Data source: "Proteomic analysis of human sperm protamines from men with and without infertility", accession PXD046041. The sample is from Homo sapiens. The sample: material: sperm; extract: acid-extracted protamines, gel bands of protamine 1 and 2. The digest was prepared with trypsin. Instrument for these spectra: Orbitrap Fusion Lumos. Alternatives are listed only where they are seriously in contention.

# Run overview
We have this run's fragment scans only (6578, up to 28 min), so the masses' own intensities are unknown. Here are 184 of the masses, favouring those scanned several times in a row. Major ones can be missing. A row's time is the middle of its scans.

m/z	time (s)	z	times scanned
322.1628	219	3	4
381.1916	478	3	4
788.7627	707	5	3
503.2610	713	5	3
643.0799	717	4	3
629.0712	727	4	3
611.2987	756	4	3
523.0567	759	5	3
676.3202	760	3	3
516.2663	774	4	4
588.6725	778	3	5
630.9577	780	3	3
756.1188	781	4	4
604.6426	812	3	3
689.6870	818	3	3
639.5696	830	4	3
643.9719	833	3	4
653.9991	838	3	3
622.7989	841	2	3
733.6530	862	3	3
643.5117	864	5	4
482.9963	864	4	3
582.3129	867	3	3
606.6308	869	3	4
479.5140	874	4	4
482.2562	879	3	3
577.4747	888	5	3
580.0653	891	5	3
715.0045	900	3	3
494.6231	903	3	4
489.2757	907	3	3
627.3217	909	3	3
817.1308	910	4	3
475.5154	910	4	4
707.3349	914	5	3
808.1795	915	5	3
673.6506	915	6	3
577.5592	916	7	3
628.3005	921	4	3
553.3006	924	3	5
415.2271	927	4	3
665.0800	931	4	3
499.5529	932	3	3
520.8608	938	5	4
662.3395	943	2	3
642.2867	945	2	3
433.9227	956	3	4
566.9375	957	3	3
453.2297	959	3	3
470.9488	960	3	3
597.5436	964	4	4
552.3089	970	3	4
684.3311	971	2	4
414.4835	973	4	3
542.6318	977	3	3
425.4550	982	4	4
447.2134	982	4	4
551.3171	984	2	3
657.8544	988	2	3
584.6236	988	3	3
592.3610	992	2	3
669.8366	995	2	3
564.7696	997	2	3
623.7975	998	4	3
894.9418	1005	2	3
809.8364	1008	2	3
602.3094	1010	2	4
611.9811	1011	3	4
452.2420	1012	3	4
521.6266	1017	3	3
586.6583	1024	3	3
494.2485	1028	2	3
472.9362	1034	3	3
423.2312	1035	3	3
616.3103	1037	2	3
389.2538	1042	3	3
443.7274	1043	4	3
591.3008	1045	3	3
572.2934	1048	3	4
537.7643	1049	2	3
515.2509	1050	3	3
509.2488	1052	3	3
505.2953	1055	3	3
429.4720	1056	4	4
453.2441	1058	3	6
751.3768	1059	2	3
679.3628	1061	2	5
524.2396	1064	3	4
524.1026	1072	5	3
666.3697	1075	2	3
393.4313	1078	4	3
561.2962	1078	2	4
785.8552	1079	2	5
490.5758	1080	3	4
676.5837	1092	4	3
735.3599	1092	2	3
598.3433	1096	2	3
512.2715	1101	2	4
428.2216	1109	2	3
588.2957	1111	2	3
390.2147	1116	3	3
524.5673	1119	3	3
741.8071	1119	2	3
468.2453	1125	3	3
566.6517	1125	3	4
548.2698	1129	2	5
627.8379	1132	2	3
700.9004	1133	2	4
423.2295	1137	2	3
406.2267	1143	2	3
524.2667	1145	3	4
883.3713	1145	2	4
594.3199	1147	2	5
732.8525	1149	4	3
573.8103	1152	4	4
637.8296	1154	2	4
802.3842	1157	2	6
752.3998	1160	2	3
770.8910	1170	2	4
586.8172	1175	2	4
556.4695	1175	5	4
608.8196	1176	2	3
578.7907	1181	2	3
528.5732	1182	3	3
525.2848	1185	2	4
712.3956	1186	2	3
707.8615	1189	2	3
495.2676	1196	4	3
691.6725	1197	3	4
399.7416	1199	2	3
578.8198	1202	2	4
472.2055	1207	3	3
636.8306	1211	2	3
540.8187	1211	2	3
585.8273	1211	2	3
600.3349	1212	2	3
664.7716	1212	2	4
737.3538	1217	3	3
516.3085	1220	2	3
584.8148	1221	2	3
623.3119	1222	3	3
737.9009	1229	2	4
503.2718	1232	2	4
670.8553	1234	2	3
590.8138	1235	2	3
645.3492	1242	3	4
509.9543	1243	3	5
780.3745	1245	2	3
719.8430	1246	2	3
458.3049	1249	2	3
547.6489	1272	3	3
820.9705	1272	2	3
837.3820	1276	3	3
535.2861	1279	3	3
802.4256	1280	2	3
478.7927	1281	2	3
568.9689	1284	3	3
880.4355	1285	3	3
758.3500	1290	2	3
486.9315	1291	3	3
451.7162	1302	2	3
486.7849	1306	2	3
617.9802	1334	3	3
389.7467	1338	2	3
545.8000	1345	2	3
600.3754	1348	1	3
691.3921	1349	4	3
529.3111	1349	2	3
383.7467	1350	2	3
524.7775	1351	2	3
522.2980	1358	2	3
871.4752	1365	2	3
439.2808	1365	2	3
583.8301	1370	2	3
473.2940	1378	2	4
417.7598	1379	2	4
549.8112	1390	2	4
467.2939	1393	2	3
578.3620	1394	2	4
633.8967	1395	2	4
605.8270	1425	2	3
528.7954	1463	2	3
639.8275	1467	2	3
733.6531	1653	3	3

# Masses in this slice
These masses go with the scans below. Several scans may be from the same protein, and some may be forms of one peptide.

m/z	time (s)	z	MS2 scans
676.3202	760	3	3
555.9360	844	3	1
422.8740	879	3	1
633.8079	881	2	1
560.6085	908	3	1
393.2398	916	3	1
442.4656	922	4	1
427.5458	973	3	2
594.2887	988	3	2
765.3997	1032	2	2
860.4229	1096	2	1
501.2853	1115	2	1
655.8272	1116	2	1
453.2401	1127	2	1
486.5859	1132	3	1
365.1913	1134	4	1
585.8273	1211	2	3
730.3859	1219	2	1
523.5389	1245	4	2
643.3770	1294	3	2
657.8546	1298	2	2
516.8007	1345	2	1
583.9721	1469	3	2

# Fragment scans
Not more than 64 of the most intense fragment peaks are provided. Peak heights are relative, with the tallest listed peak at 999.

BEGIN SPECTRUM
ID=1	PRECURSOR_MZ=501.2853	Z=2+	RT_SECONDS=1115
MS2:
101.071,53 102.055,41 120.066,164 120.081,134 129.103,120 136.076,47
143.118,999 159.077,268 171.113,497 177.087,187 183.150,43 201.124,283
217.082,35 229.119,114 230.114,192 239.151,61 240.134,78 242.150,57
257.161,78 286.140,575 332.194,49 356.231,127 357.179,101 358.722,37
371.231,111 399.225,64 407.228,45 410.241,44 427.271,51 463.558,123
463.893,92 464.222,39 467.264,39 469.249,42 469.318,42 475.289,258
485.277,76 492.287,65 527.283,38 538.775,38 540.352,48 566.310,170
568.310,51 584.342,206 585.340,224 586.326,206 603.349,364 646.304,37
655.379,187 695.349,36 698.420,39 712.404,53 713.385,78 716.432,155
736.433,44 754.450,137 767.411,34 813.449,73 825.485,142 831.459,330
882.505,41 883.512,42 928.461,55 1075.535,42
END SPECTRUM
Rank 1: GLDIQKVAGT
Est. probability: 99%
Ions assigned:
- a2+, 143.118
- b3+, 286.140
- b2+, 171.113
- y6+, 603.349
- y8+, 831.459
- LD-CO internal, 201.124
- y2-H2O+, 159.077
- y5+, 475.289
- y6-H2O+, 585.340
- y6-NH3+, 586.326
- y3-H2O+, 230.114
- b6+, 655.379
- y2+, 177.087
- y1+, 120.066
- y7+, 716.432
- b8+, 825.485
- b7+, 754.450
- QKV internal, 356.231
- LD internal, 229.119
- a4+, 371.231
- DIQ internal, 357.179
- QK internal, 257.161
- DIQK internal, 485.277
- y8-H2O+, 813.449
- b4+, 399.225
- IQ internal, 242.150
- imm(Q), 101.071
- QKVA internal, 427.271
- y8-H2O++, 407.228
- b7-H2O+, 736.433
- IQKV internal, 469.318
- b9+ isotope, 883.512
- y1-H2O+, 102.055
- b9+, 882.505
- y7-H2O+, 698.420
- b5+, 527.283
- y7++, 358.722

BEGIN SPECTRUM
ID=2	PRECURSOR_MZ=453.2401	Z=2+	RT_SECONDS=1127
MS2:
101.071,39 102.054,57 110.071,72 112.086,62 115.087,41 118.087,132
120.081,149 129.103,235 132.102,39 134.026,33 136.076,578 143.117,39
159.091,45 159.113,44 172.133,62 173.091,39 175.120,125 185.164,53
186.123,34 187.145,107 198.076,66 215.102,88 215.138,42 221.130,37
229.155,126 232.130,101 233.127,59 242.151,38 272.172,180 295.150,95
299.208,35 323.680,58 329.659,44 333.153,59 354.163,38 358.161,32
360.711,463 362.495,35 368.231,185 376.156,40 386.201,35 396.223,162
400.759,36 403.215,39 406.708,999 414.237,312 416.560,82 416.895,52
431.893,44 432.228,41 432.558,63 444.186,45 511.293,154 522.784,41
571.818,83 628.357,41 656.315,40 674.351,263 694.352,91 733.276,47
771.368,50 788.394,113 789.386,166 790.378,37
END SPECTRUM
Rank 1: KGLDPYNV
Est. probability: 99%
Ions assigned:
- imm(Y), 136.076
- b4+, 414.237
- b6+, 674.351
- b4-H2O+, 396.223
- b5+, 511.293
- y1+, 118.087
- b7+, 788.394
- y2+, 232.130
- y2-NH3+, 215.102
- b7-NH3+, 771.368
- b3+, 299.208
- b2+, 186.123

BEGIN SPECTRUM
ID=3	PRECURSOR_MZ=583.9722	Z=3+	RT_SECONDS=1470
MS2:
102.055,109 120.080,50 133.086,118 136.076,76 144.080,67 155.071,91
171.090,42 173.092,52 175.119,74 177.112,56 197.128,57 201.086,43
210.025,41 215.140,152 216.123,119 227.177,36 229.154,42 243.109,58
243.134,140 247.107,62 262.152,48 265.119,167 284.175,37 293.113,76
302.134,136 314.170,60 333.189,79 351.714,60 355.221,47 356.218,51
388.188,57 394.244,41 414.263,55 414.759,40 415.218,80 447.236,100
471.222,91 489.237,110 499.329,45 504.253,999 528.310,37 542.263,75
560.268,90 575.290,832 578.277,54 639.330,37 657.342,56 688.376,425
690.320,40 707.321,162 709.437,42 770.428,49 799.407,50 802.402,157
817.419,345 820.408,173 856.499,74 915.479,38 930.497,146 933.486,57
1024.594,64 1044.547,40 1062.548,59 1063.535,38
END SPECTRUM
Rank 1: EYLTAEILELAGNASR
Est. probability: 99%
Ions assigned:
- y5+, 504.253
- y6+, 575.290
- y7+, 688.376
- y8+, 817.419
- b7+, 820.408
- a2+, 265.119
- b6+, 707.321
- b7-H2O+, 802.402
- LT internal, 215.140
- y9+, 930.497
- EI internal, 243.134
- TAE internal, 302.134
- b4-H2O+, 489.237
- a1+, 102.055
- y4+, 447.236
- b5-H2O+, 560.268
- LTAE internal, 415.218
- y3+, 333.189
- b2+, 293.113
- imm(Y), 136.076
- y1+, 175.119
- AEI internal, 314.170
- b9+, 1062.548
- AGN internal, 243.109
- LT-H2O internal, 197.128
- b3-H2O+, 388.188
- b8+, 933.486
- b5+, 578.277
- TA internal, 173.092
- EIL internal, 356.218
- y8-H2O+, 799.407
- y2+, 262.152
- AE internal, 201.086
- b8-H2O+, 915.479
- IL internal, 227.177

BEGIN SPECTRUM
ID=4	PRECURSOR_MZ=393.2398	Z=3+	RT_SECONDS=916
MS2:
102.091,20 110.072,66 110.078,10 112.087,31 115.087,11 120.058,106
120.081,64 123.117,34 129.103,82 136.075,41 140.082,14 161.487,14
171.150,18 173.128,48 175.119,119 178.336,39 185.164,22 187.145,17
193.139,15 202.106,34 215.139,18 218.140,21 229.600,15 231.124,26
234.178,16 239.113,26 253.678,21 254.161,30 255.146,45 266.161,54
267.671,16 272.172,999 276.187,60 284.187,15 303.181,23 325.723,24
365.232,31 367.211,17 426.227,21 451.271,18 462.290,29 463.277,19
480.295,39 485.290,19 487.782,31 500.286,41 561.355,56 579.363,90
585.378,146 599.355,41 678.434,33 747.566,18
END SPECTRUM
Rank 1: KHTLVVLDPR
Est. probability: 99%
Ions assigned:
- y2+, 272.172
- y1+, 175.119
- b5+, 579.363
- imm(H), 110.072
- b5-H2O+, 561.355
- b2+, 266.161
- y2-NH3+, 255.146
- y5+, 599.355
- y4+, 500.286
- b4+, 480.295
- b6+, 678.434
- imm(R-NH3), 112.087
- y2-H2O+, 254.161
- b4-H2O+, 462.290
- HT internal, 239.113
- HTLV internal, 451.271
- TL internal, 215.139
- b3+, 367.211
- TL-CO internal, 187.145

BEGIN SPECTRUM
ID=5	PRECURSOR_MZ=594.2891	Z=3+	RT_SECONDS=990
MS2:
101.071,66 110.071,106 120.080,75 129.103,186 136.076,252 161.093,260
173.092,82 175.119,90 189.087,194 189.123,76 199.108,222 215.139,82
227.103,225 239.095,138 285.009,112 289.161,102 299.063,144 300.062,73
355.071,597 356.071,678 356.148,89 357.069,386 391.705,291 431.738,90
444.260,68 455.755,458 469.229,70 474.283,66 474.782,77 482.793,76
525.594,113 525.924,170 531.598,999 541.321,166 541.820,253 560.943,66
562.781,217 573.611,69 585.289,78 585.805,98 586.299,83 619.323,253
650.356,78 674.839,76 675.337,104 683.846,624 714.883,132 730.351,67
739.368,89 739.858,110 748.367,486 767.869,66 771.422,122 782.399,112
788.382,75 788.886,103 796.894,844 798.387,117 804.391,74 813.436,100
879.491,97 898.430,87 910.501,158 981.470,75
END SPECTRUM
Rank 1: TSPEELLNDHARENR
Est. probability: 99%
Ions assigned:
- y13+++, 531.598
- y13++, 796.894
- y11++, 683.846
- y12++, 748.367
- y6++, 391.705
- a2+, 161.093
- y10++, 619.323
- y9++, 562.781
- b2+, 189.087
- y6+, 782.399
- y12-NH3++, 739.858
- imm(H), 110.071
- y11-NH3++, 675.337
- y13-NH3++ isotope, 788.886
- y2+, 289.161
- y1+, 175.119
- y12-H2O++, 739.368
- PEE internal, 356.148
- y11-H2O++, 674.839
- y13-NH3++, 788.382
- PEEL internal, 469.229

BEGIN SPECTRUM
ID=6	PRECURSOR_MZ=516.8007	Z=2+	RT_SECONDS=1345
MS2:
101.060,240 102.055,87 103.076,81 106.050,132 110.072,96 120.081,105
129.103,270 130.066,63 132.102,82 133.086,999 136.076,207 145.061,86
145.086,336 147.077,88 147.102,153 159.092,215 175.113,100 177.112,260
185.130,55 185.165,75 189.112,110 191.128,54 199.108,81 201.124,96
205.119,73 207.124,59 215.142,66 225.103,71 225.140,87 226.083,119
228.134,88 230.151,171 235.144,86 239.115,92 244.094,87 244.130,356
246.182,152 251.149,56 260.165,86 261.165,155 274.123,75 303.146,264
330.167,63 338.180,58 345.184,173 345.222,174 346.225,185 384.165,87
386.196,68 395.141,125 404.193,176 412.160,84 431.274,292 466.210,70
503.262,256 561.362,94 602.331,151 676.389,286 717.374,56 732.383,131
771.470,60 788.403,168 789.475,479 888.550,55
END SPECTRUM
Rank 1: SGVLDTLTKV
Est. probability: 99%
Ions assigned:
- y7+, 789.475
- b3+, 244.130
- y6+, 676.389
- y2+, 246.182
- y5+, 561.362
- b2+, 145.061
- y7-H2O+, 771.470
- y8+, 888.550

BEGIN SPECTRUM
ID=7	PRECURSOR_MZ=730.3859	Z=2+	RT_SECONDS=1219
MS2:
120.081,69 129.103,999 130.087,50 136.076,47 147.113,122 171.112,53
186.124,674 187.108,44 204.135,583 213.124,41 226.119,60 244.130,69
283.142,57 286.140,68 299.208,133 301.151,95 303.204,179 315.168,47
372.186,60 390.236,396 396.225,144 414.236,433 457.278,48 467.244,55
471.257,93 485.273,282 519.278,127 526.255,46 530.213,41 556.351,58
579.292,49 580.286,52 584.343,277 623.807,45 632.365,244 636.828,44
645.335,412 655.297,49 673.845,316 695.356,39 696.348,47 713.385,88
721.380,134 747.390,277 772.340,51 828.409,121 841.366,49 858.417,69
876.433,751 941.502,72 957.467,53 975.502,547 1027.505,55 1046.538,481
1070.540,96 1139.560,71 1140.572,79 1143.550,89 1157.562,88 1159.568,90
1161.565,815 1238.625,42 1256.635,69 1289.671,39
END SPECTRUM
Rank 1: LGKDAVEDLESVGK
Est. probability: 99%
Ions assigned:
- y1-H2O+, 129.103
- y11+, 1161.565
- y8+, 876.433
- y2-H2O+, 186.124
- y2+, 204.135
- y9+, 975.502
- y10+, 1046.538
- b4+, 414.236
- y12++, 645.335
- y4+, 390.236
- y13++, 673.845
- b5+, 485.273
- b6+, 584.343
- y7+, 747.390
- y6+, 632.365
- y3+, 303.204
- b4-H2O+, 396.225
- precursor-H2O++, 721.380
- b3+, 299.208
- y5+, 519.278
- y1+, 147.113
- b8+, 828.409
- b10+, 1070.540
- GKD internal, 301.151
- b9++, 471.257
- y11-H2O+, 1143.550
- b7+, 713.385
- b11+, 1157.562
- b11-H2O+ isotope, 1140.572
- b9+, 941.502
- b11-H2O+, 1139.560
- KD internal, 244.130
- y8-H2O+, 858.417
- b12+, 1256.635
- DAV internal, 286.140
- GKDA internal, 372.186
- a6+, 556.351
- b2+, 171.112
- y1-NH3+, 130.087
- b11++, 579.292
- a5+, 457.278
- KDA internal, 315.168
- y12-NH3++, 636.828
- y2-NH3+, 187.108
- b12-H2O+, 1238.625
- y12+, 1289.671

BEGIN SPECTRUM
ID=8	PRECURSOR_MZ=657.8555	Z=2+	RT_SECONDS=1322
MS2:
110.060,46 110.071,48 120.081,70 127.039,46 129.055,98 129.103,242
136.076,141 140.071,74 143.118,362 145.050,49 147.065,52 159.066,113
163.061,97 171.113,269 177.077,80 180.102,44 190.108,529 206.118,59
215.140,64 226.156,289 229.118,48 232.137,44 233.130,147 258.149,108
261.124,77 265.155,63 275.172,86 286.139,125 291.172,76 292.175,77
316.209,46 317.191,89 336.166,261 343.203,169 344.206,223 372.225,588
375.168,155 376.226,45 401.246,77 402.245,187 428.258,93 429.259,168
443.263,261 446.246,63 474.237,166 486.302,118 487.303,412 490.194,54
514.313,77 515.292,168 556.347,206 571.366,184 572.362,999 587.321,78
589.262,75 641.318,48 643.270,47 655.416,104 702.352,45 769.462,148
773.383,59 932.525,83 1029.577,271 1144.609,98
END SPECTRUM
Rank 1: GLDPYNVLAPKGA
Est. probability: 99%
Ions assigned:
- y4+, 372.225
- a2+, 143.118
- y10+, 1029.577
- b2+, 171.113
- y5+, 443.263
- y6+, 556.347
- y10++, 515.292
- PYNV internal, 474.237
- PYN internal, 375.168
- y8+, 769.462
- imm(Y), 136.076
- b3+, 286.139
- y7+, 655.416
- y11+, 1144.609
- y3+, 275.172
- y9+, 932.525
- PYNVL internal, 587.321
- DPYN internal, 490.194
- b6-NH3+, 643.270

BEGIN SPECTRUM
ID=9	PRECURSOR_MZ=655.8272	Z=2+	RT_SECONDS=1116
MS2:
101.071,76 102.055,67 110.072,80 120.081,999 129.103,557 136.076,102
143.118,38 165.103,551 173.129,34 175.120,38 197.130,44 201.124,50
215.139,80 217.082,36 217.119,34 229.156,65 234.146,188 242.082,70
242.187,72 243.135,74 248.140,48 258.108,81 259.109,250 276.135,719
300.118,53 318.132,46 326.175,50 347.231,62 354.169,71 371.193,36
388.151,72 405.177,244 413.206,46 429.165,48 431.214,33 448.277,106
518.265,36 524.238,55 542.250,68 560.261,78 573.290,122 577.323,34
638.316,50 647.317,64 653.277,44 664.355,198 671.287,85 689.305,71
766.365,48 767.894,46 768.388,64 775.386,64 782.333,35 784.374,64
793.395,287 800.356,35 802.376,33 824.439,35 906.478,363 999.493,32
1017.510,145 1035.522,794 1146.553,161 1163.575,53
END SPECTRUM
Rank 1: FQELESETLKS
Est. probability: 99%
Ions assigned:
- imm(F), 120.081
- y9+, 1035.522
- b2+, 276.135
- y8+, 906.478
- y7+, 793.395
- b2-NH3+, 259.109
- b3+, 405.177
- y6+, 664.355
- y2+, 234.146
- y10-NH3+, 1146.553
- y9-H2O+, 1017.510
- y10-H2O++, 573.290
- y4+, 448.277
- QE internal, 258.108
- TL internal, 215.139
- imm(Q), 101.071
- EL internal, 243.135
- b3-NH3+, 388.151
- LK internal, 242.187
- imm(E), 102.055
- y7-H2O+, 775.386
- precursor-NH3++, 647.317
- y3+, 347.231
- y10+, 1163.575
- SET-H2O internal, 300.118
- a2+, 248.140
- SET internal, 318.132
- TL-H2O internal, 197.130
- b4+, 518.265
- QEL internal, 371.193
- ES internal, 217.082
- y2-NH3+, 217.119
- y5+, 577.323
- SETL internal, 431.214

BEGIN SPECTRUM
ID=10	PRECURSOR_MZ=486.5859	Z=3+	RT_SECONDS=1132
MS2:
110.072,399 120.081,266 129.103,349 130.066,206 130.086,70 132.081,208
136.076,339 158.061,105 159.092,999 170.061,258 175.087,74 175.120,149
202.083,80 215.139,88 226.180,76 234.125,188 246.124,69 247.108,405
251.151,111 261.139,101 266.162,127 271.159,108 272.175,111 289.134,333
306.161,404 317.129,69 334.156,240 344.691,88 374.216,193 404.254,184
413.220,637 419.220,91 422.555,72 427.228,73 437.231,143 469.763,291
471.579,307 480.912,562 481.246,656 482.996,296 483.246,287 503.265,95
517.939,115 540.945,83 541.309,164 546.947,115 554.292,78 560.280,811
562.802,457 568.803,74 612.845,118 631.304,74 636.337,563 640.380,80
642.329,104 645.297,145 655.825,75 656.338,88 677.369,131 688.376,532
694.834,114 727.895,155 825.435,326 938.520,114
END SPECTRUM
Rank 1: WFWLHKGEAQR
Est. probability: 99%
Ions assigned:
- imm(W), 159.092
- y5+, 560.280
- precursor-NH3+++ isotope, 481.246
- y7++, 413.220
- y10++, 636.337
- precursor-NH3+++, 480.912
- y6+, 688.376
- y9++, 562.802
- a2+, 306.161
- imm(H), 110.072
- y7+, 825.435
- y8++, 469.763
- imm(F), 120.081
- b2+, 334.156
- y3+, 374.216
- y1+, 175.120
- WLH internal, 437.231
- HK internal, 266.162
- y8+, 938.520
- LH internal, 251.151
- y6++, 344.691
- y9-NH3++, 554.292

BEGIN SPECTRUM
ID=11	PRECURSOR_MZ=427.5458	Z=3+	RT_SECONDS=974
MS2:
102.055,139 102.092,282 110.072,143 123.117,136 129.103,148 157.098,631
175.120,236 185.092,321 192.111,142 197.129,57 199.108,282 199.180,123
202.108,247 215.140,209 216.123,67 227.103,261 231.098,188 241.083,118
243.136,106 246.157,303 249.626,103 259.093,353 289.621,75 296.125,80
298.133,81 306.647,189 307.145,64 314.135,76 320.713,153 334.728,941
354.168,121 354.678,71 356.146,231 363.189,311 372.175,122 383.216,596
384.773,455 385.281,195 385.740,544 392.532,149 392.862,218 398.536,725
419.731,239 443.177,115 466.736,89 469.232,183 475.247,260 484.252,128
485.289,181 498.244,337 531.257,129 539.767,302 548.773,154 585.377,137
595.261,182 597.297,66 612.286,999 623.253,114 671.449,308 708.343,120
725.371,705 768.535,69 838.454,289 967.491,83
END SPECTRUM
Rank 1: SPEELLNDHAR
Est. probability: 99%
Ions assigned:
- y5+, 612.286
- y10+++, 398.536
- y6+, 725.371
- a2+, 157.098
- y3+, 383.216
- EE internal, 259.093
- y4+, 498.244
- b2+, 185.092
- y6++, 363.189
- y2+, 246.157
- y9-H2O++, 539.767
- y7+, 838.454
- PE-CO internal, 199.108
- PE internal, 227.103
- y8-H2O++, 475.247
- y7++, 419.731
- y1+, 175.120
- PEE internal, 356.146
- EL-CO internal, 215.140
- y5++, 306.647
- EE-CO internal, 231.098
- PEEL internal, 469.232
- y5-NH3+, 595.261
- y9++, 548.773
- imm(H), 110.072
- y3++, 192.111
- imm(E), 102.055
- y8++, 484.252
- EEL internal, 372.175
- EEL-H2O internal, 354.168
- y6-NH3+, 708.343
- EE-H2O internal, 241.083
- b4+, 443.177
- EL internal, 243.136
- y4++, 249.626
- y8+, 967.491
- y5-NH3++, 298.133
- b3-H2O+, 296.125
- b3+, 314.135
- y6-NH3++, 354.678
- y10++, 597.297

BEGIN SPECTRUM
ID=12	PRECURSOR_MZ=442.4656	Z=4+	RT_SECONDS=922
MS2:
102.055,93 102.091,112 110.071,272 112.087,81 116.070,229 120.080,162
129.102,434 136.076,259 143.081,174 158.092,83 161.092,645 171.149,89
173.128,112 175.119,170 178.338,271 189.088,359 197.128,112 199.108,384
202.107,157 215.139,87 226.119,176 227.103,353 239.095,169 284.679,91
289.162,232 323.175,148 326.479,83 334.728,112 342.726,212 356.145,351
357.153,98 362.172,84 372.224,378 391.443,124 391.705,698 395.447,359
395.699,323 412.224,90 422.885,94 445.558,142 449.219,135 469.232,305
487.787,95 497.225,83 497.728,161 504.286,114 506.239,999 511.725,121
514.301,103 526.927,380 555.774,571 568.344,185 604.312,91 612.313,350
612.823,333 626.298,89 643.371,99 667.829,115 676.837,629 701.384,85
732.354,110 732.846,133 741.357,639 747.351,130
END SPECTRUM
Rank 1: TSPEELVNDHARENR
Est. probability: 99%
Ions assigned:
- y8++, 506.239
- y6++, 391.705
- a2+, 161.092
- y12++, 741.357
- y11++, 676.837
- y9++, 555.774
- PE-CO internal, 199.108
- y13+++, 526.927
- y13++++, 395.447
- b2+, 189.088
- PE internal, 227.103
- PEE internal, 356.145
- y10++, 612.313
- y13++++ isotope, 395.699
- PEEL internal, 469.232
- imm(H), 110.071
- y2+, 289.162
- y1+, 175.119
- y8-NH3++, 497.728
- y5++, 323.175
- y7++, 449.219
- y12-NH3++, 732.846
- y11-H2O++, 667.829
- y12-H2O++, 732.354
- imm(E), 102.055
- y1-NH3+, 158.092
- imm(R-NH3), 112.087

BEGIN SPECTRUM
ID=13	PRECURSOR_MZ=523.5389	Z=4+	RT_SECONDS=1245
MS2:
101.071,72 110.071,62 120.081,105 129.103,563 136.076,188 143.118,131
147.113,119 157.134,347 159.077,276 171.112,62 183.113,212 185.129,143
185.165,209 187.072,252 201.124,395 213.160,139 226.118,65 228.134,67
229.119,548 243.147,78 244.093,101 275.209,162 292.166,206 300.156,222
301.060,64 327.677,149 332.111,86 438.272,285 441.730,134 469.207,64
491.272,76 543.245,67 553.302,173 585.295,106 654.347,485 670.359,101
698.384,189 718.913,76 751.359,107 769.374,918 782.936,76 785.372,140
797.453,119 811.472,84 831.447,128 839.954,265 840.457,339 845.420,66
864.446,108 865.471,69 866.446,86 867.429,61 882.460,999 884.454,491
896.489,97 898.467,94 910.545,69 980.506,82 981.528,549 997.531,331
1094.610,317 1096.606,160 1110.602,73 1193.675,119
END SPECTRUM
Rank 1: IDALNENKVLVLDTDYKK
Est. probability: 99%
Ions assigned:
- y7+, 882.460
- y6+, 769.374
- y1-H2O+, 129.103
- y8+, 981.528
- b2+, 229.119
- y5+, 654.347
- a2+, 201.124
- AL-CO internal, 157.134
- y14++ isotope, 840.457
- b9+, 997.531
- y9+, 1094.610
- y3+, 438.272
- DA-CO internal, 159.077
- y14++, 839.954
- DA internal, 187.072
- b3+, 300.156
- VL-CO internal, 185.165
- YK internal, 292.166
- imm(Y), 136.076
- y4+, 553.302
- y2+, 275.209
- y5++, 327.677
- AL internal, 185.129
- VL internal, 213.160
- y7++, 441.730
- y14-NH3++, 831.447
- y10+, 1193.675
- y1+, 147.113
- y7-H2O+, 864.446
- y6-H2O+, 751.359
- NE internal, 244.093
- y15++, 896.489
- b8+, 898.467
- DTD internal, 332.111
- b9-NH3+, 980.506
- NK internal, 243.147
- y8++, 491.272
- y13++, 782.936
- LN internal, 228.134

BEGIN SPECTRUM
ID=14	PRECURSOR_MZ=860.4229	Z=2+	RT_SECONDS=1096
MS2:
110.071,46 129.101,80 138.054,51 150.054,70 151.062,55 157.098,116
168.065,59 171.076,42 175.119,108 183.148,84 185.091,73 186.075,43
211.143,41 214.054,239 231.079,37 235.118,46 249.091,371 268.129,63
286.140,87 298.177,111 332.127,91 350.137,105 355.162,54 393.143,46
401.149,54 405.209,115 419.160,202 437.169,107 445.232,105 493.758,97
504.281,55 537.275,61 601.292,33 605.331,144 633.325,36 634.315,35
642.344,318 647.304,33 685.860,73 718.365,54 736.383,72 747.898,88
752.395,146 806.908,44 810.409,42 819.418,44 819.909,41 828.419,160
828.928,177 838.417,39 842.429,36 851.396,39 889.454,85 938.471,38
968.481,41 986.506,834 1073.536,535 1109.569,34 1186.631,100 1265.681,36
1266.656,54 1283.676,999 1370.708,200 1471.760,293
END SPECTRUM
Rank 1: TM[Oxidation]TSPISPHFTVTER
Est. probability: 99%
Ions assigned:
- y11+, 1283.676
- y8+, 986.506
- y9+, 1073.536
- b2+, 249.091
- y11++, 642.344
- y13+, 1471.760
- b4-H2O+, 419.160
- y12+, 1370.708
- precursor-CH4SO++ isotope, 828.928
- precursor-CH4SO++, 828.419
- y6+, 752.395
- y5+, 605.331
- y3+, 405.209
- SPI internal, 298.177
- y1+, 175.119
- b4+, 437.169
- b3+, 350.137
- y7++, 445.232
- y10+, 1186.631
- y8++, 493.758
- b3-H2O+, 332.127
- b3-CH4SO+, 286.140
- y7+, 889.454
- PI-CO internal, 183.148
- b2-CH4SO+, 185.091
- y12++, 685.860
- y13++, 736.383
- y9++, 537.275
- y4+, 504.281
- y11-NH3+, 1266.656
- imm(H), 110.071
- PH internal, 235.118
- PI internal, 211.143
- b2-H2O+, 231.079
- y11-H2O+, 1265.681
- b6+, 647.304

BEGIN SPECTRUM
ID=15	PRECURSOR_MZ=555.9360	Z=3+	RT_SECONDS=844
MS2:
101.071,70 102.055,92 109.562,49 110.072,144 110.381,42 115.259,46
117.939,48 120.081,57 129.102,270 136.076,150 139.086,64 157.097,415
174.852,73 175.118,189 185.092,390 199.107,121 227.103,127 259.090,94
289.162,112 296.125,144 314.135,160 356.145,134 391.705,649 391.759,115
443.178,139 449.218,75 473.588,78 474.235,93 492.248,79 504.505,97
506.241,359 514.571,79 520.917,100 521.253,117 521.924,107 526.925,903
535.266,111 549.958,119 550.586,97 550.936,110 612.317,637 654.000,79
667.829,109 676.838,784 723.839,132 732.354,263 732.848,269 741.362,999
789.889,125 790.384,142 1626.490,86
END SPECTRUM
Compared with scan 12, the neutral mass is about 101.05 Da lighter. Recurring here: that scan's y2+, y6++, y7++, y8++, y10++, y11++, y12++ and y13+++.
Rank 1: SPEELVNDHARENR
Est. probability: 99%
Ions assigned:
- y12++, 741.362
- y13+++, 526.925
- y11++, 676.838
- y6++, 391.705
- y10++, 612.317
- a2+, 157.097
- b2+, 185.092
- y8++, 506.241
- y12-NH3++, 732.848
- y12-H2O++, 732.354
- y1+, 175.118
- b3+, 314.135
- imm(H), 110.072
- b3-H2O+, 296.125
- y13++ isotope, 790.384
- b4+, 443.178
- PEE internal, 356.145
- PE internal, 227.103
- y13++, 789.889
- PE-CO internal, 199.107
- y2+, 289.162
- y11-H2O++, 667.829
- imm(E), 102.055
- y7++, 449.218

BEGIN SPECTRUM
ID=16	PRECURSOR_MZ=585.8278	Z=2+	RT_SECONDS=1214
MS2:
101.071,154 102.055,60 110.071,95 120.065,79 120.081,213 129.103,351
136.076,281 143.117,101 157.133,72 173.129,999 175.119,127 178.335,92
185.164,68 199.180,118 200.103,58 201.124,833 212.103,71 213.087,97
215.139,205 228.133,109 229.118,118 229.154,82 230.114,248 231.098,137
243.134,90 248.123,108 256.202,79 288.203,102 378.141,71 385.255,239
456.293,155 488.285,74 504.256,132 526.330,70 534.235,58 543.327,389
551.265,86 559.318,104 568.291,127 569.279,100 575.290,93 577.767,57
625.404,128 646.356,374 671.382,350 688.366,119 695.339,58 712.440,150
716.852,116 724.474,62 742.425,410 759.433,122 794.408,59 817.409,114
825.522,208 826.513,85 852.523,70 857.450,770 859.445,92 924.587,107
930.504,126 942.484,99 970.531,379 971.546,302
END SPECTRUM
Rank 1: no confident match

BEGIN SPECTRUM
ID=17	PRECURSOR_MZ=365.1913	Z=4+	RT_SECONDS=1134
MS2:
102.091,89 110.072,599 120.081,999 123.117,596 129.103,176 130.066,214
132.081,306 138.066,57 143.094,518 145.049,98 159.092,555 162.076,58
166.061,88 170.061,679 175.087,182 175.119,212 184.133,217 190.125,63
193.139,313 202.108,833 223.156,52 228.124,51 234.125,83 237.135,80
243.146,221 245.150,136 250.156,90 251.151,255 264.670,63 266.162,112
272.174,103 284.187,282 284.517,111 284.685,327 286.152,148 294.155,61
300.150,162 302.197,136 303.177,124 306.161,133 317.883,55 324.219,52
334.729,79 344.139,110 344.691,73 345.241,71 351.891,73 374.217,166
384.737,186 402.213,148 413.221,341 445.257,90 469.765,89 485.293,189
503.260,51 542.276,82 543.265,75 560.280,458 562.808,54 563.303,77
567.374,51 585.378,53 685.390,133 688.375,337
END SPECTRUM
The same neutral mass as scan 10, at another charge and at about the same time. The peaks in common include that scan's y1+, y3+, y5+, y6+, y6++, y7++, y8++ and y9++.
Rank 1: WFWLHKGEAQR
Est. probability: 99%
Ions assigned:
- imm(F), 120.081
- imm(H), 110.072
- imm(W), 159.092
- y5+, 560.280
- y7++, 413.221
- y6+, 688.375
- y1+, 175.119
- y3+, 374.217
- y2-NH3+, 286.152
- a2+, 306.161
- y2+, 303.177
- y8++, 469.765
- y5-H2O+, 542.276
- y6++, 344.691
- y9++, 562.808
- y4+, 503.260

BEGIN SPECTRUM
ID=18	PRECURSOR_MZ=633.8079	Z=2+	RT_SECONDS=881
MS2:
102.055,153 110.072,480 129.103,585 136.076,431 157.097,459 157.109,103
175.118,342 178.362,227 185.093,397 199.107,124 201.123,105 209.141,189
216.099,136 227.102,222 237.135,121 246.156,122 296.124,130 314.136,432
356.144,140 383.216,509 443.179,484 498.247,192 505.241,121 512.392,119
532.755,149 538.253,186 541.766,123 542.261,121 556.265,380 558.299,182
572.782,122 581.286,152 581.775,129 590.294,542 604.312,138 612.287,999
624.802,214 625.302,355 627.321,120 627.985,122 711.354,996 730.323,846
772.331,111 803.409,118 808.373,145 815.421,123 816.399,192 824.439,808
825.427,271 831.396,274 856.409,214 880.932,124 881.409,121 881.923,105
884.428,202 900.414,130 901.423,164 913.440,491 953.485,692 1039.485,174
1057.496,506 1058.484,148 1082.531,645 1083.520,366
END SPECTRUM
Relative to scan 15, the neutral mass is about 399.18 Da lighter. Shared peaks include scan 15's b2+, b3+, b4+ and y1+. Shifted by that mass, divided by the ion's charge: that scan's y12++ to 541.766 (y9++ here), y13++ to 590.294 (y10++ here).
Rank 1: SPEELVNDHAR
Est. probability: 99%
Ions assigned:
- y5+, 612.287
- y6+, 711.354
- y7+, 824.439
- y8+, 953.485
- y9+, 1082.531
- y10++, 590.294
- y3+, 383.216
- b4+, 443.179
- imm(H), 110.072
- a2+, 157.097
- b3+, 314.136
- b2+, 185.093
- b5+, 556.265
- precursor-NH3++, 625.302
- y1+, 175.118
- PE internal, 227.102
- precursor-H2O++, 624.802
- y4+, 498.247
- b5-H2O+, 538.253
- imm(E), 102.055
- y10-H2O++, 581.286
- PEE internal, 356.144
- b3-H2O+, 296.124
- y10-NH3++, 581.775
- PE-CO internal, 199.107
- y9++, 541.766
- y2+, 246.156
- y1-H2O+, 157.109

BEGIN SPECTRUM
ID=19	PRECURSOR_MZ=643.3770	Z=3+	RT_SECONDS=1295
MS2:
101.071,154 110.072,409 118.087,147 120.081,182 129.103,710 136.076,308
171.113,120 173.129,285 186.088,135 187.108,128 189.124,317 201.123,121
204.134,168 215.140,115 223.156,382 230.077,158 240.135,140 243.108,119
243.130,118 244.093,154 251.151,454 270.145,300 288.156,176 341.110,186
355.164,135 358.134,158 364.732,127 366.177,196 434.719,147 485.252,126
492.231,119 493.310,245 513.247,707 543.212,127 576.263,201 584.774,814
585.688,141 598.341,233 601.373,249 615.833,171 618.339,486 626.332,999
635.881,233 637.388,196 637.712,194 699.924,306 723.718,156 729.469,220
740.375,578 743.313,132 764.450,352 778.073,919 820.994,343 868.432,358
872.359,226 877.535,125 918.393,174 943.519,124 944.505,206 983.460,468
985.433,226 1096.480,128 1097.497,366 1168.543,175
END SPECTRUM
Rank 1: SSLLEKGLDGAKKAVGGLGK
Est. probability: 90%
Ions assigned:
- y1-H2O+, 129.103
- y16++, 764.450
- y17++, 820.994
- y15++, 699.924
- b3-H2O+, 270.145
- y7+, 601.373
- y11++, 493.310
- y14++, 635.881
- y8+, 729.469
- precursor-H2O+++, 637.388
- precursor-NH3+++, 637.712
- b3+, 288.156
- y2+, 204.134
- y2-NH3+, 187.108
- y18++, 877.535
- b9+, 943.519

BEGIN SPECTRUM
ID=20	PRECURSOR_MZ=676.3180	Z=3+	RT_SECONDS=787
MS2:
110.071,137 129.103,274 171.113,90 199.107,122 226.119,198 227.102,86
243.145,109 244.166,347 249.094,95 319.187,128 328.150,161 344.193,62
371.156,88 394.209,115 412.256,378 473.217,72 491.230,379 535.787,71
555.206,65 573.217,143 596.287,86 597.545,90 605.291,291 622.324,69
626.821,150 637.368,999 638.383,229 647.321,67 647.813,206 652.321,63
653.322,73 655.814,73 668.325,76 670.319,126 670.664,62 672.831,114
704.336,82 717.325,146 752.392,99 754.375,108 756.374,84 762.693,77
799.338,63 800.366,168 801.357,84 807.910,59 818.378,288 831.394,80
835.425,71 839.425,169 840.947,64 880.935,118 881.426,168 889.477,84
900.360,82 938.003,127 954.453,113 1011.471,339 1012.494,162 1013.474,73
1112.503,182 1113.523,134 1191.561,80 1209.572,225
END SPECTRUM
Rank 1: NKTM[Oxidation]PETPTGDSDPQPAPK
Est. probability: 99%
Ions assigned:
- y6+, 637.368
- b4+, 491.230
- y4+, 412.256
- y2+, 244.166
- y10+, 1011.471
- y12++, 605.291
- b7+, 818.378
- y1-H2O+, 129.103
- y12+, 1209.572
- b2-NH3+, 226.119
- y8+, 839.425
- b7-H2O+, 800.366
- PET internal, 328.150
- b6+, 717.325
- PTGDSD internal, 573.217
- y6++, 319.187
- precursor-H2O+++, 670.319
- TP internal, 199.107
- PQPA internal, 394.209
- y9+, 954.453
- b2+, 243.145
- b7-CH4SO+, 754.375
- y7+, 752.392
- TP-CO internal, 171.113
- PTGD internal, 371.156
- y12-H2O++, 596.287
- PE internal, 227.102
- y12-H2O+, 1191.561
- y13++, 655.814
- b6-CH4SO+, 653.322
- b4-H2O+, 473.217
- b15-H2O++, 799.338
- b3+, 344.193

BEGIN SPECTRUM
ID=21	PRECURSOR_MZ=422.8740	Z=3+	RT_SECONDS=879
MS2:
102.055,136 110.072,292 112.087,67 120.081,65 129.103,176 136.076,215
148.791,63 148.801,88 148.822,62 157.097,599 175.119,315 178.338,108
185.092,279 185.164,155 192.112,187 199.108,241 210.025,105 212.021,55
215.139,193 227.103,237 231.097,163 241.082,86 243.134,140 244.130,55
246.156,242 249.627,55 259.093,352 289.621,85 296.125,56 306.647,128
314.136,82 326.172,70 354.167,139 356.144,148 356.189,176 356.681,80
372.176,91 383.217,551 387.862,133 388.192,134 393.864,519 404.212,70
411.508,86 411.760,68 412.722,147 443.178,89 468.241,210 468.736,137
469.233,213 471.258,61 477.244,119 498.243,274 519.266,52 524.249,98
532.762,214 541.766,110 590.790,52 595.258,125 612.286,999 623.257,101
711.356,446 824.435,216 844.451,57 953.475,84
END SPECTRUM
Same neutral mass as scan 18, at another charge and at about the same time. The peaks in common include that scan's y2+, y3+, y4+, y5+, y6+, y7+, y8+ and y9++.
Rank 1: SPEELVNDHAR
Est. probability: 99%
Ions assigned:
- y5+, 612.286
- a2+, 157.097
- y3+, 383.217
- y10+++, 393.864
- y6+, 711.356
- EE internal, 259.093
- y1+, 175.119
- imm(H), 110.072
- b2+, 185.092
- y4+, 498.243
- y2+, 246.156
- PE-CO internal, 199.108
- PE internal, 227.103
- y7+, 824.435
- y9-H2O++, 532.762
- PEEL internal, 469.233
- y8-H2O++, 468.241
- EL-CO internal, 215.139
- y3++, 192.112
- EE-CO internal, 231.097
- PEE internal, 356.144
- y7++, 412.722
- EL internal, 243.134
- EEL-H2O internal, 354.167
- y8-NH3++, 468.736
- imm(E), 102.055
- y5++, 306.647
- y5-NH3+, 595.258
- y8++, 477.244
- y9++, 541.766
- EEL internal, 372.176
- b4+, 443.178
- EE-H2O internal, 241.082
- y8+, 953.475
- b3+, 314.136
- y7-NH3++, 404.212
- imm(R-NH3), 112.087
- b3-H2O+, 296.125
- y4++, 249.627

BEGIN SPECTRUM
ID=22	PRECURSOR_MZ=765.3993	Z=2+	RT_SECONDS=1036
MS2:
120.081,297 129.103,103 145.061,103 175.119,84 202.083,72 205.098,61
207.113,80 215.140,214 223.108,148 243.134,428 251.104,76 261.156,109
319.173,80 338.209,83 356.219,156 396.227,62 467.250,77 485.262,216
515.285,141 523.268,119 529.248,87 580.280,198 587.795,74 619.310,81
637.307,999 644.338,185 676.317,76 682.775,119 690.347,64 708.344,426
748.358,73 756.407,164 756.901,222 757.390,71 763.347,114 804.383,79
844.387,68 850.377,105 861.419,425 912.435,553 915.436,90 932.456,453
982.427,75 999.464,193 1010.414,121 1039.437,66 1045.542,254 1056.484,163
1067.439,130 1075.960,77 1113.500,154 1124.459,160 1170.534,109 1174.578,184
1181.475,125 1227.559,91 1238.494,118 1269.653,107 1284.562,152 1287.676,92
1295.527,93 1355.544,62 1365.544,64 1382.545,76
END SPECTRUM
Rank 1: EILELAGNASRDNK
Est. probability: 99%
Ions assigned:
- y9+, 932.456
- b2+, 243.134
- y8+, 861.419
- y10+, 1045.542
- b4+, 485.262
- a2+, 215.140
- y12++, 644.338
- y11+, 1174.578
- b3+, 356.219
- y10++, 523.268
- y2+, 261.156
- b12+, 1269.653
- y1-H2O+, 129.103
- y12+, 1287.676
- y9-NH3+, 915.436
- b3-H2O+, 338.209
- y5+, 619.310
- b4-H2O+, 467.250
- y11++, 587.795
- y8-NH3+, 844.387
- y6+, 690.347

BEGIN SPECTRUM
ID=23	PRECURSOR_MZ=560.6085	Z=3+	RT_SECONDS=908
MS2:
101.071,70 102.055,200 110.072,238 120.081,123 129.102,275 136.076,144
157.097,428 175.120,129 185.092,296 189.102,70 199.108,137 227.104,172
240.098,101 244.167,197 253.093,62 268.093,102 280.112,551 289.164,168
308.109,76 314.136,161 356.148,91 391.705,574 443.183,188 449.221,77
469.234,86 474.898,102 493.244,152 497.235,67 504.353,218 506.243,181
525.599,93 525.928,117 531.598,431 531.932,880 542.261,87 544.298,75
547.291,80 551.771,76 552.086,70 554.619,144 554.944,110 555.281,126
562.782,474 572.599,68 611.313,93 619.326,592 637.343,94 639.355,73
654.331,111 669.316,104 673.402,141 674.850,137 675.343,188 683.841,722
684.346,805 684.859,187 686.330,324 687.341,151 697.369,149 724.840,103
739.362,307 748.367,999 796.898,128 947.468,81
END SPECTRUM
Against scan 5, this peptide measures about 101.04 Da lighter. Recurring here: scan 5's y2+, y6++, y9++, y10++, y11++, y12++, y13++ and y13+++.
Rank 1: SPEELLNDHARENR
Est. probability: 99%
Ions assigned:
- y12++, 748.367
- y11++ isotope, 684.346
- y11++, 683.841
- y10++, 619.326
- y6++, 391.705
- y9++, 562.782
- y13+++, 531.598
- a2+, 157.097
- y12-H2O++, 739.362
- b2+, 185.092
- imm(H), 110.072
- imm(E), 102.055
- y11-NH3++, 675.343
- b4+, 443.183
- y8++, 506.243
- PE internal, 227.104
- y2+, 289.164
- b3+, 314.136
- PE-CO internal, 199.108
- y11-H2O++, 674.850
- y1+, 175.120
- y13++, 796.898
- PEE internal, 356.148
- PEEL internal, 469.234
- y7++, 449.221
- y8-H2O++, 497.235
- DH internal, 253.093

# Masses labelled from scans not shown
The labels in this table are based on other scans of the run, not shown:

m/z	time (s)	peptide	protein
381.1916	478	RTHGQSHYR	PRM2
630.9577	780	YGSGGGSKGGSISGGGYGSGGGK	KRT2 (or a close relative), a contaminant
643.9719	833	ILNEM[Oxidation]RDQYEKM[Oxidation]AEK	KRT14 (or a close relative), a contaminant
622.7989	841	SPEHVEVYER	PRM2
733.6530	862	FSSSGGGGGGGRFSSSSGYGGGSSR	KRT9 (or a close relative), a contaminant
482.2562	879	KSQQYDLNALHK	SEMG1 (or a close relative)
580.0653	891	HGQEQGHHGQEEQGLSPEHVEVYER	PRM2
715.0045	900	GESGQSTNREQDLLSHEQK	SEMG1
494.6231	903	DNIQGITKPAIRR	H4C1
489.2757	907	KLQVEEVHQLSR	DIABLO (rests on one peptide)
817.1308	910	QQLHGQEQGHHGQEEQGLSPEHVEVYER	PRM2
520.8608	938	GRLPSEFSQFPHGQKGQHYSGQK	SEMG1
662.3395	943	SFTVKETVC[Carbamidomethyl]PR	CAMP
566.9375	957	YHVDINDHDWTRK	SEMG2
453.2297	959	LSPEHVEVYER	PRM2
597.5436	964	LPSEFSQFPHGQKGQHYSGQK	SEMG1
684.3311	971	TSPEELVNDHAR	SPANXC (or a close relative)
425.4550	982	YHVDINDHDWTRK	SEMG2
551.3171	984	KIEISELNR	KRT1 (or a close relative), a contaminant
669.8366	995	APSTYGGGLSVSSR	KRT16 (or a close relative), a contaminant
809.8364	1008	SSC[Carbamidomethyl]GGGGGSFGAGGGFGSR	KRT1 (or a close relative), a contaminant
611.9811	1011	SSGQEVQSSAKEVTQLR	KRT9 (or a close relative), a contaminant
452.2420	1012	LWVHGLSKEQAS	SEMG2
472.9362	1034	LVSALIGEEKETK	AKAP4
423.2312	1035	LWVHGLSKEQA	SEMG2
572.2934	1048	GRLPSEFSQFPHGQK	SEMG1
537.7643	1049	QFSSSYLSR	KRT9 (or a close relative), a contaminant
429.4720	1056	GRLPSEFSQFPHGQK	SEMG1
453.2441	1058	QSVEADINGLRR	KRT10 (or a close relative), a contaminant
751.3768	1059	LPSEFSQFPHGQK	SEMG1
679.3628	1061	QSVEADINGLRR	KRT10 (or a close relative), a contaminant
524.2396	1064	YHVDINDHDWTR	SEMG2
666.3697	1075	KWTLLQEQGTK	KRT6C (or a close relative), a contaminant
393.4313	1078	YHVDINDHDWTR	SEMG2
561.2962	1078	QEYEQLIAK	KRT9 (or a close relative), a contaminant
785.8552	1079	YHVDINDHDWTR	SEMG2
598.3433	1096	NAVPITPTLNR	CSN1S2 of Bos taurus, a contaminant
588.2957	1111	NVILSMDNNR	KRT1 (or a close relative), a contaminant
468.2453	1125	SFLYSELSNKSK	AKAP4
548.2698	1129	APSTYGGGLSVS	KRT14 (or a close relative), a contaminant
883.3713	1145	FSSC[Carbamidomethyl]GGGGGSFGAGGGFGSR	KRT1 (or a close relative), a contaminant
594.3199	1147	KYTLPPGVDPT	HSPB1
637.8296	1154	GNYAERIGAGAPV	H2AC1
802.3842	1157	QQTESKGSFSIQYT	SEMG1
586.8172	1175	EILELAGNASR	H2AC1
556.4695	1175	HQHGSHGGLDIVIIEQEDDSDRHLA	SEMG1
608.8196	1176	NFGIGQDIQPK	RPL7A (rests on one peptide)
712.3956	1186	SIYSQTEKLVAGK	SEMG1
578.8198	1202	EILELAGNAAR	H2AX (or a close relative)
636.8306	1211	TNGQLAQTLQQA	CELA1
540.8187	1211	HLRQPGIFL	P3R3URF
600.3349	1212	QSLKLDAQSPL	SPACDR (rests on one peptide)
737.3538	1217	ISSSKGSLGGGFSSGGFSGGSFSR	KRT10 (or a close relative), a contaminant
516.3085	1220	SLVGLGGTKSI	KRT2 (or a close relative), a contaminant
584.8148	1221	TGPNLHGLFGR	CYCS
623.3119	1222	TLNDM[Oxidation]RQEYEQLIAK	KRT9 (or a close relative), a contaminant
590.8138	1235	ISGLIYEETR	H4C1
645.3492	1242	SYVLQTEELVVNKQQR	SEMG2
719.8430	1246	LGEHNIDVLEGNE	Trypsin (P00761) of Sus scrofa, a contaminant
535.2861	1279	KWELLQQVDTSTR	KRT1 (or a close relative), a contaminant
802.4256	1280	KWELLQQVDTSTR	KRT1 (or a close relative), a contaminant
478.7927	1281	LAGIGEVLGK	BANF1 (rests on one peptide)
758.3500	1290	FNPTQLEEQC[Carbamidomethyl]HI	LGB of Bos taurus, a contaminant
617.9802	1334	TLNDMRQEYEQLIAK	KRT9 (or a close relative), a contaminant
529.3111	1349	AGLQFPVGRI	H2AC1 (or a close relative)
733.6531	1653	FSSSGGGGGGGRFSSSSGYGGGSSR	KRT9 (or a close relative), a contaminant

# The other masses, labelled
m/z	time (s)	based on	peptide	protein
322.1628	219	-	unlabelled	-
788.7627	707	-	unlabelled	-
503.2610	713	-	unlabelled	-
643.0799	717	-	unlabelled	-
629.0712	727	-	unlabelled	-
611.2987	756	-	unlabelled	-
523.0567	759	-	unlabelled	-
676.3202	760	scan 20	NKTM[Oxidation]PETPTGDSDPQPAPK	SPANXB1
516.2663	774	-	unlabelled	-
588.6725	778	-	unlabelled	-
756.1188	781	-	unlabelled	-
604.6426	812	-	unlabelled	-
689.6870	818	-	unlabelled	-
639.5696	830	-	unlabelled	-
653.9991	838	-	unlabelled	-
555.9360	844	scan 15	SPEELVNDHARENR	SPANXC
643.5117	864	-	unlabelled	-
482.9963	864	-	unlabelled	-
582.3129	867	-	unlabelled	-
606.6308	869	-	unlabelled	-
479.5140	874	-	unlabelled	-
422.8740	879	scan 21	SPEELVNDHAR	SPANXC (or a close relative)
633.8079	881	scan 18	SPEELVNDHAR	SPANXC (or a close relative)
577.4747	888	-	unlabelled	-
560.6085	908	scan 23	SPEELLNDHARENR	SPANXB1 (or a close relative)
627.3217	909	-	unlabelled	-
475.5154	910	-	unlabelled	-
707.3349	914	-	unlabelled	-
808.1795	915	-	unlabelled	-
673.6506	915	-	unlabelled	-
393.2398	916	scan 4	KHTLVVLDPR	TGM4
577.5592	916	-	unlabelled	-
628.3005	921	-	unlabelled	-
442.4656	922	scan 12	TSPEELVNDHARENR	SPANXC
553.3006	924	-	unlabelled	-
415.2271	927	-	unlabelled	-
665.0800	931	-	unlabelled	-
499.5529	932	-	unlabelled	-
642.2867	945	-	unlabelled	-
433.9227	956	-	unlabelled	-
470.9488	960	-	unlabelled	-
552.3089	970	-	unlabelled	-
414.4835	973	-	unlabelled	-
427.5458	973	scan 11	SPEELLNDHAR	SPANXB1 (or a close relative)
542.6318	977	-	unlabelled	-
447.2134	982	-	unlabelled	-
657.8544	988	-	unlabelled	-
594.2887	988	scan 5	TSPEELLNDHARENR	SPANXB1 (or a close relative)
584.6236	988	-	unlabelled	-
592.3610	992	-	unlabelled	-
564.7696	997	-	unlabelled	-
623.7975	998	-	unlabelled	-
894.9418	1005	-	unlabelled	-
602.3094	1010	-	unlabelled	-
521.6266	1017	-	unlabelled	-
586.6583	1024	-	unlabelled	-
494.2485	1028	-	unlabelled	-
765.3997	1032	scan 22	EILELAGNASRDNK	H2AC1
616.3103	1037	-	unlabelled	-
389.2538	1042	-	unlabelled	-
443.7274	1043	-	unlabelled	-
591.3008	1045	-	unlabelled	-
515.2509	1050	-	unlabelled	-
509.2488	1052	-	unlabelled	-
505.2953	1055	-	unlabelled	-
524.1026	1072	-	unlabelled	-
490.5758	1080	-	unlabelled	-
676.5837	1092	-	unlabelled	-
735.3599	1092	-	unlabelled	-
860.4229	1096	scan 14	TM[Oxidation]TSPISPHFTVTER	ACRBP
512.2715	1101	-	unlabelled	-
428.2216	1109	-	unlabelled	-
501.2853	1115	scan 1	GLDIQKVAGT	LGB of Bos taurus, a contaminant
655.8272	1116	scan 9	FQELESETLKS	ACP3
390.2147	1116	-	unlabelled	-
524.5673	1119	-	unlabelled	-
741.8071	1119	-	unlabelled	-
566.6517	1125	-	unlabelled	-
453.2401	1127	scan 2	KGLDPYNV	COX5B
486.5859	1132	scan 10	WFWLHKGEAQR	COX5B
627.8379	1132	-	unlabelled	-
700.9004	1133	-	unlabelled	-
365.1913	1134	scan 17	WFWLHKGEAQR	COX5B
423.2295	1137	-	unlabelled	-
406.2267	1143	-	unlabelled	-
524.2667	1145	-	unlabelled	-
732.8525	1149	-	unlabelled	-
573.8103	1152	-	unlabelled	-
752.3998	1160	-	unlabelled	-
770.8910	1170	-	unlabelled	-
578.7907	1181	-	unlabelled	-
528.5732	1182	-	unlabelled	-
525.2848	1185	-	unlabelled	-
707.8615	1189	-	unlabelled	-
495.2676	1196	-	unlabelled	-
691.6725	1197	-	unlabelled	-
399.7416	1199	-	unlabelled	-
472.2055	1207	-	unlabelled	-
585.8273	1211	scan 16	unlabelled	-
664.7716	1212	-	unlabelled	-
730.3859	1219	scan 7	LGKDAVEDLESVGK	DCD, a contaminant
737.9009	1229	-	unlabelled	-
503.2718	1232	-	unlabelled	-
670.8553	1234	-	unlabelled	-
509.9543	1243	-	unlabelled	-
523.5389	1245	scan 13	IDALNENKVLVLDTDYKK	LGB of Bos taurus, a contaminant
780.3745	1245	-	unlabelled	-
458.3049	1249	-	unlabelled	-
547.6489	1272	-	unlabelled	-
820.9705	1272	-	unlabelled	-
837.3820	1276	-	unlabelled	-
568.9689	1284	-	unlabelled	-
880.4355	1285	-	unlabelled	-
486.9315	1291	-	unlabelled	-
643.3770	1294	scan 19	SSLLEKGLDGAKKAVGGLGK	DCD, a contaminant
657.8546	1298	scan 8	GLDPYNVLAPKGA	COX5B
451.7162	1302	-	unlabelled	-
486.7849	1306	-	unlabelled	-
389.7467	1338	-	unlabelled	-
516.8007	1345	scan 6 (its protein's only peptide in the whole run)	SGVLDTLTKV	MYCBP (rests on one peptide)
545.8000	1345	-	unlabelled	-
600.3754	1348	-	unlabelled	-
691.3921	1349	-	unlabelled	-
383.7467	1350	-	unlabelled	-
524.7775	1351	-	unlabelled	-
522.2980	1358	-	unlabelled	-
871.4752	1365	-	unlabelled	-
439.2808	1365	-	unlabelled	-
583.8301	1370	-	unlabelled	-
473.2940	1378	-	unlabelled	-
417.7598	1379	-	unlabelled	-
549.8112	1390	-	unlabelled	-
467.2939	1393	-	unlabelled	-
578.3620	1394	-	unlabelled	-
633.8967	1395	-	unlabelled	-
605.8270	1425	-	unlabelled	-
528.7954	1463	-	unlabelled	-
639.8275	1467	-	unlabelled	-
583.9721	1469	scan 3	EYLTAEILELAGNASR	H2AC1

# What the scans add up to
- Scans 1 and 13: 2 peptides of Beta-lactoglobulin (LGB, P02754, Bos taurus), a common contaminant. These scans cover residues 25-34 and 100-117 of its 178 residues.
- Scans 2, 8, 10 and 17: 3 peptides of Cytochrome c oxidase subunit 5B, mitochondrial (COX5B, P10606). These scans cover residues 57-70 and 102-112 of its 129 residues.
- Scans 3 and 22: 2 peptides of Histone H2A type 1-A (H2AC1, Q96QV6). These scans cover residues 57-75 of its 131 residues.
- Scans 5, 11, 20 and 23: 4 peptides of Sperm protein associated with the nucleus on the X chromosome B1 (SPANXB1, Q9NS25). These scans cover residues 28-46 and 68-82 of its 103 residues. 3 of the peptides could also come from a close relative.
- Scans 7 and 19: 2 peptides of Dermcidin (DCD, P81605), a common contaminant. These scans cover residues 63-96 of its 110 residues.
- Scans 12, 15, 18 and 21: 3 peptides of Sperm protein associated with the nucleus on the X chromosome C (SPANXC, Q9NY87). These scans cover residues 62-76 of its 97 residues. 1 of the peptides could also come from a close relative.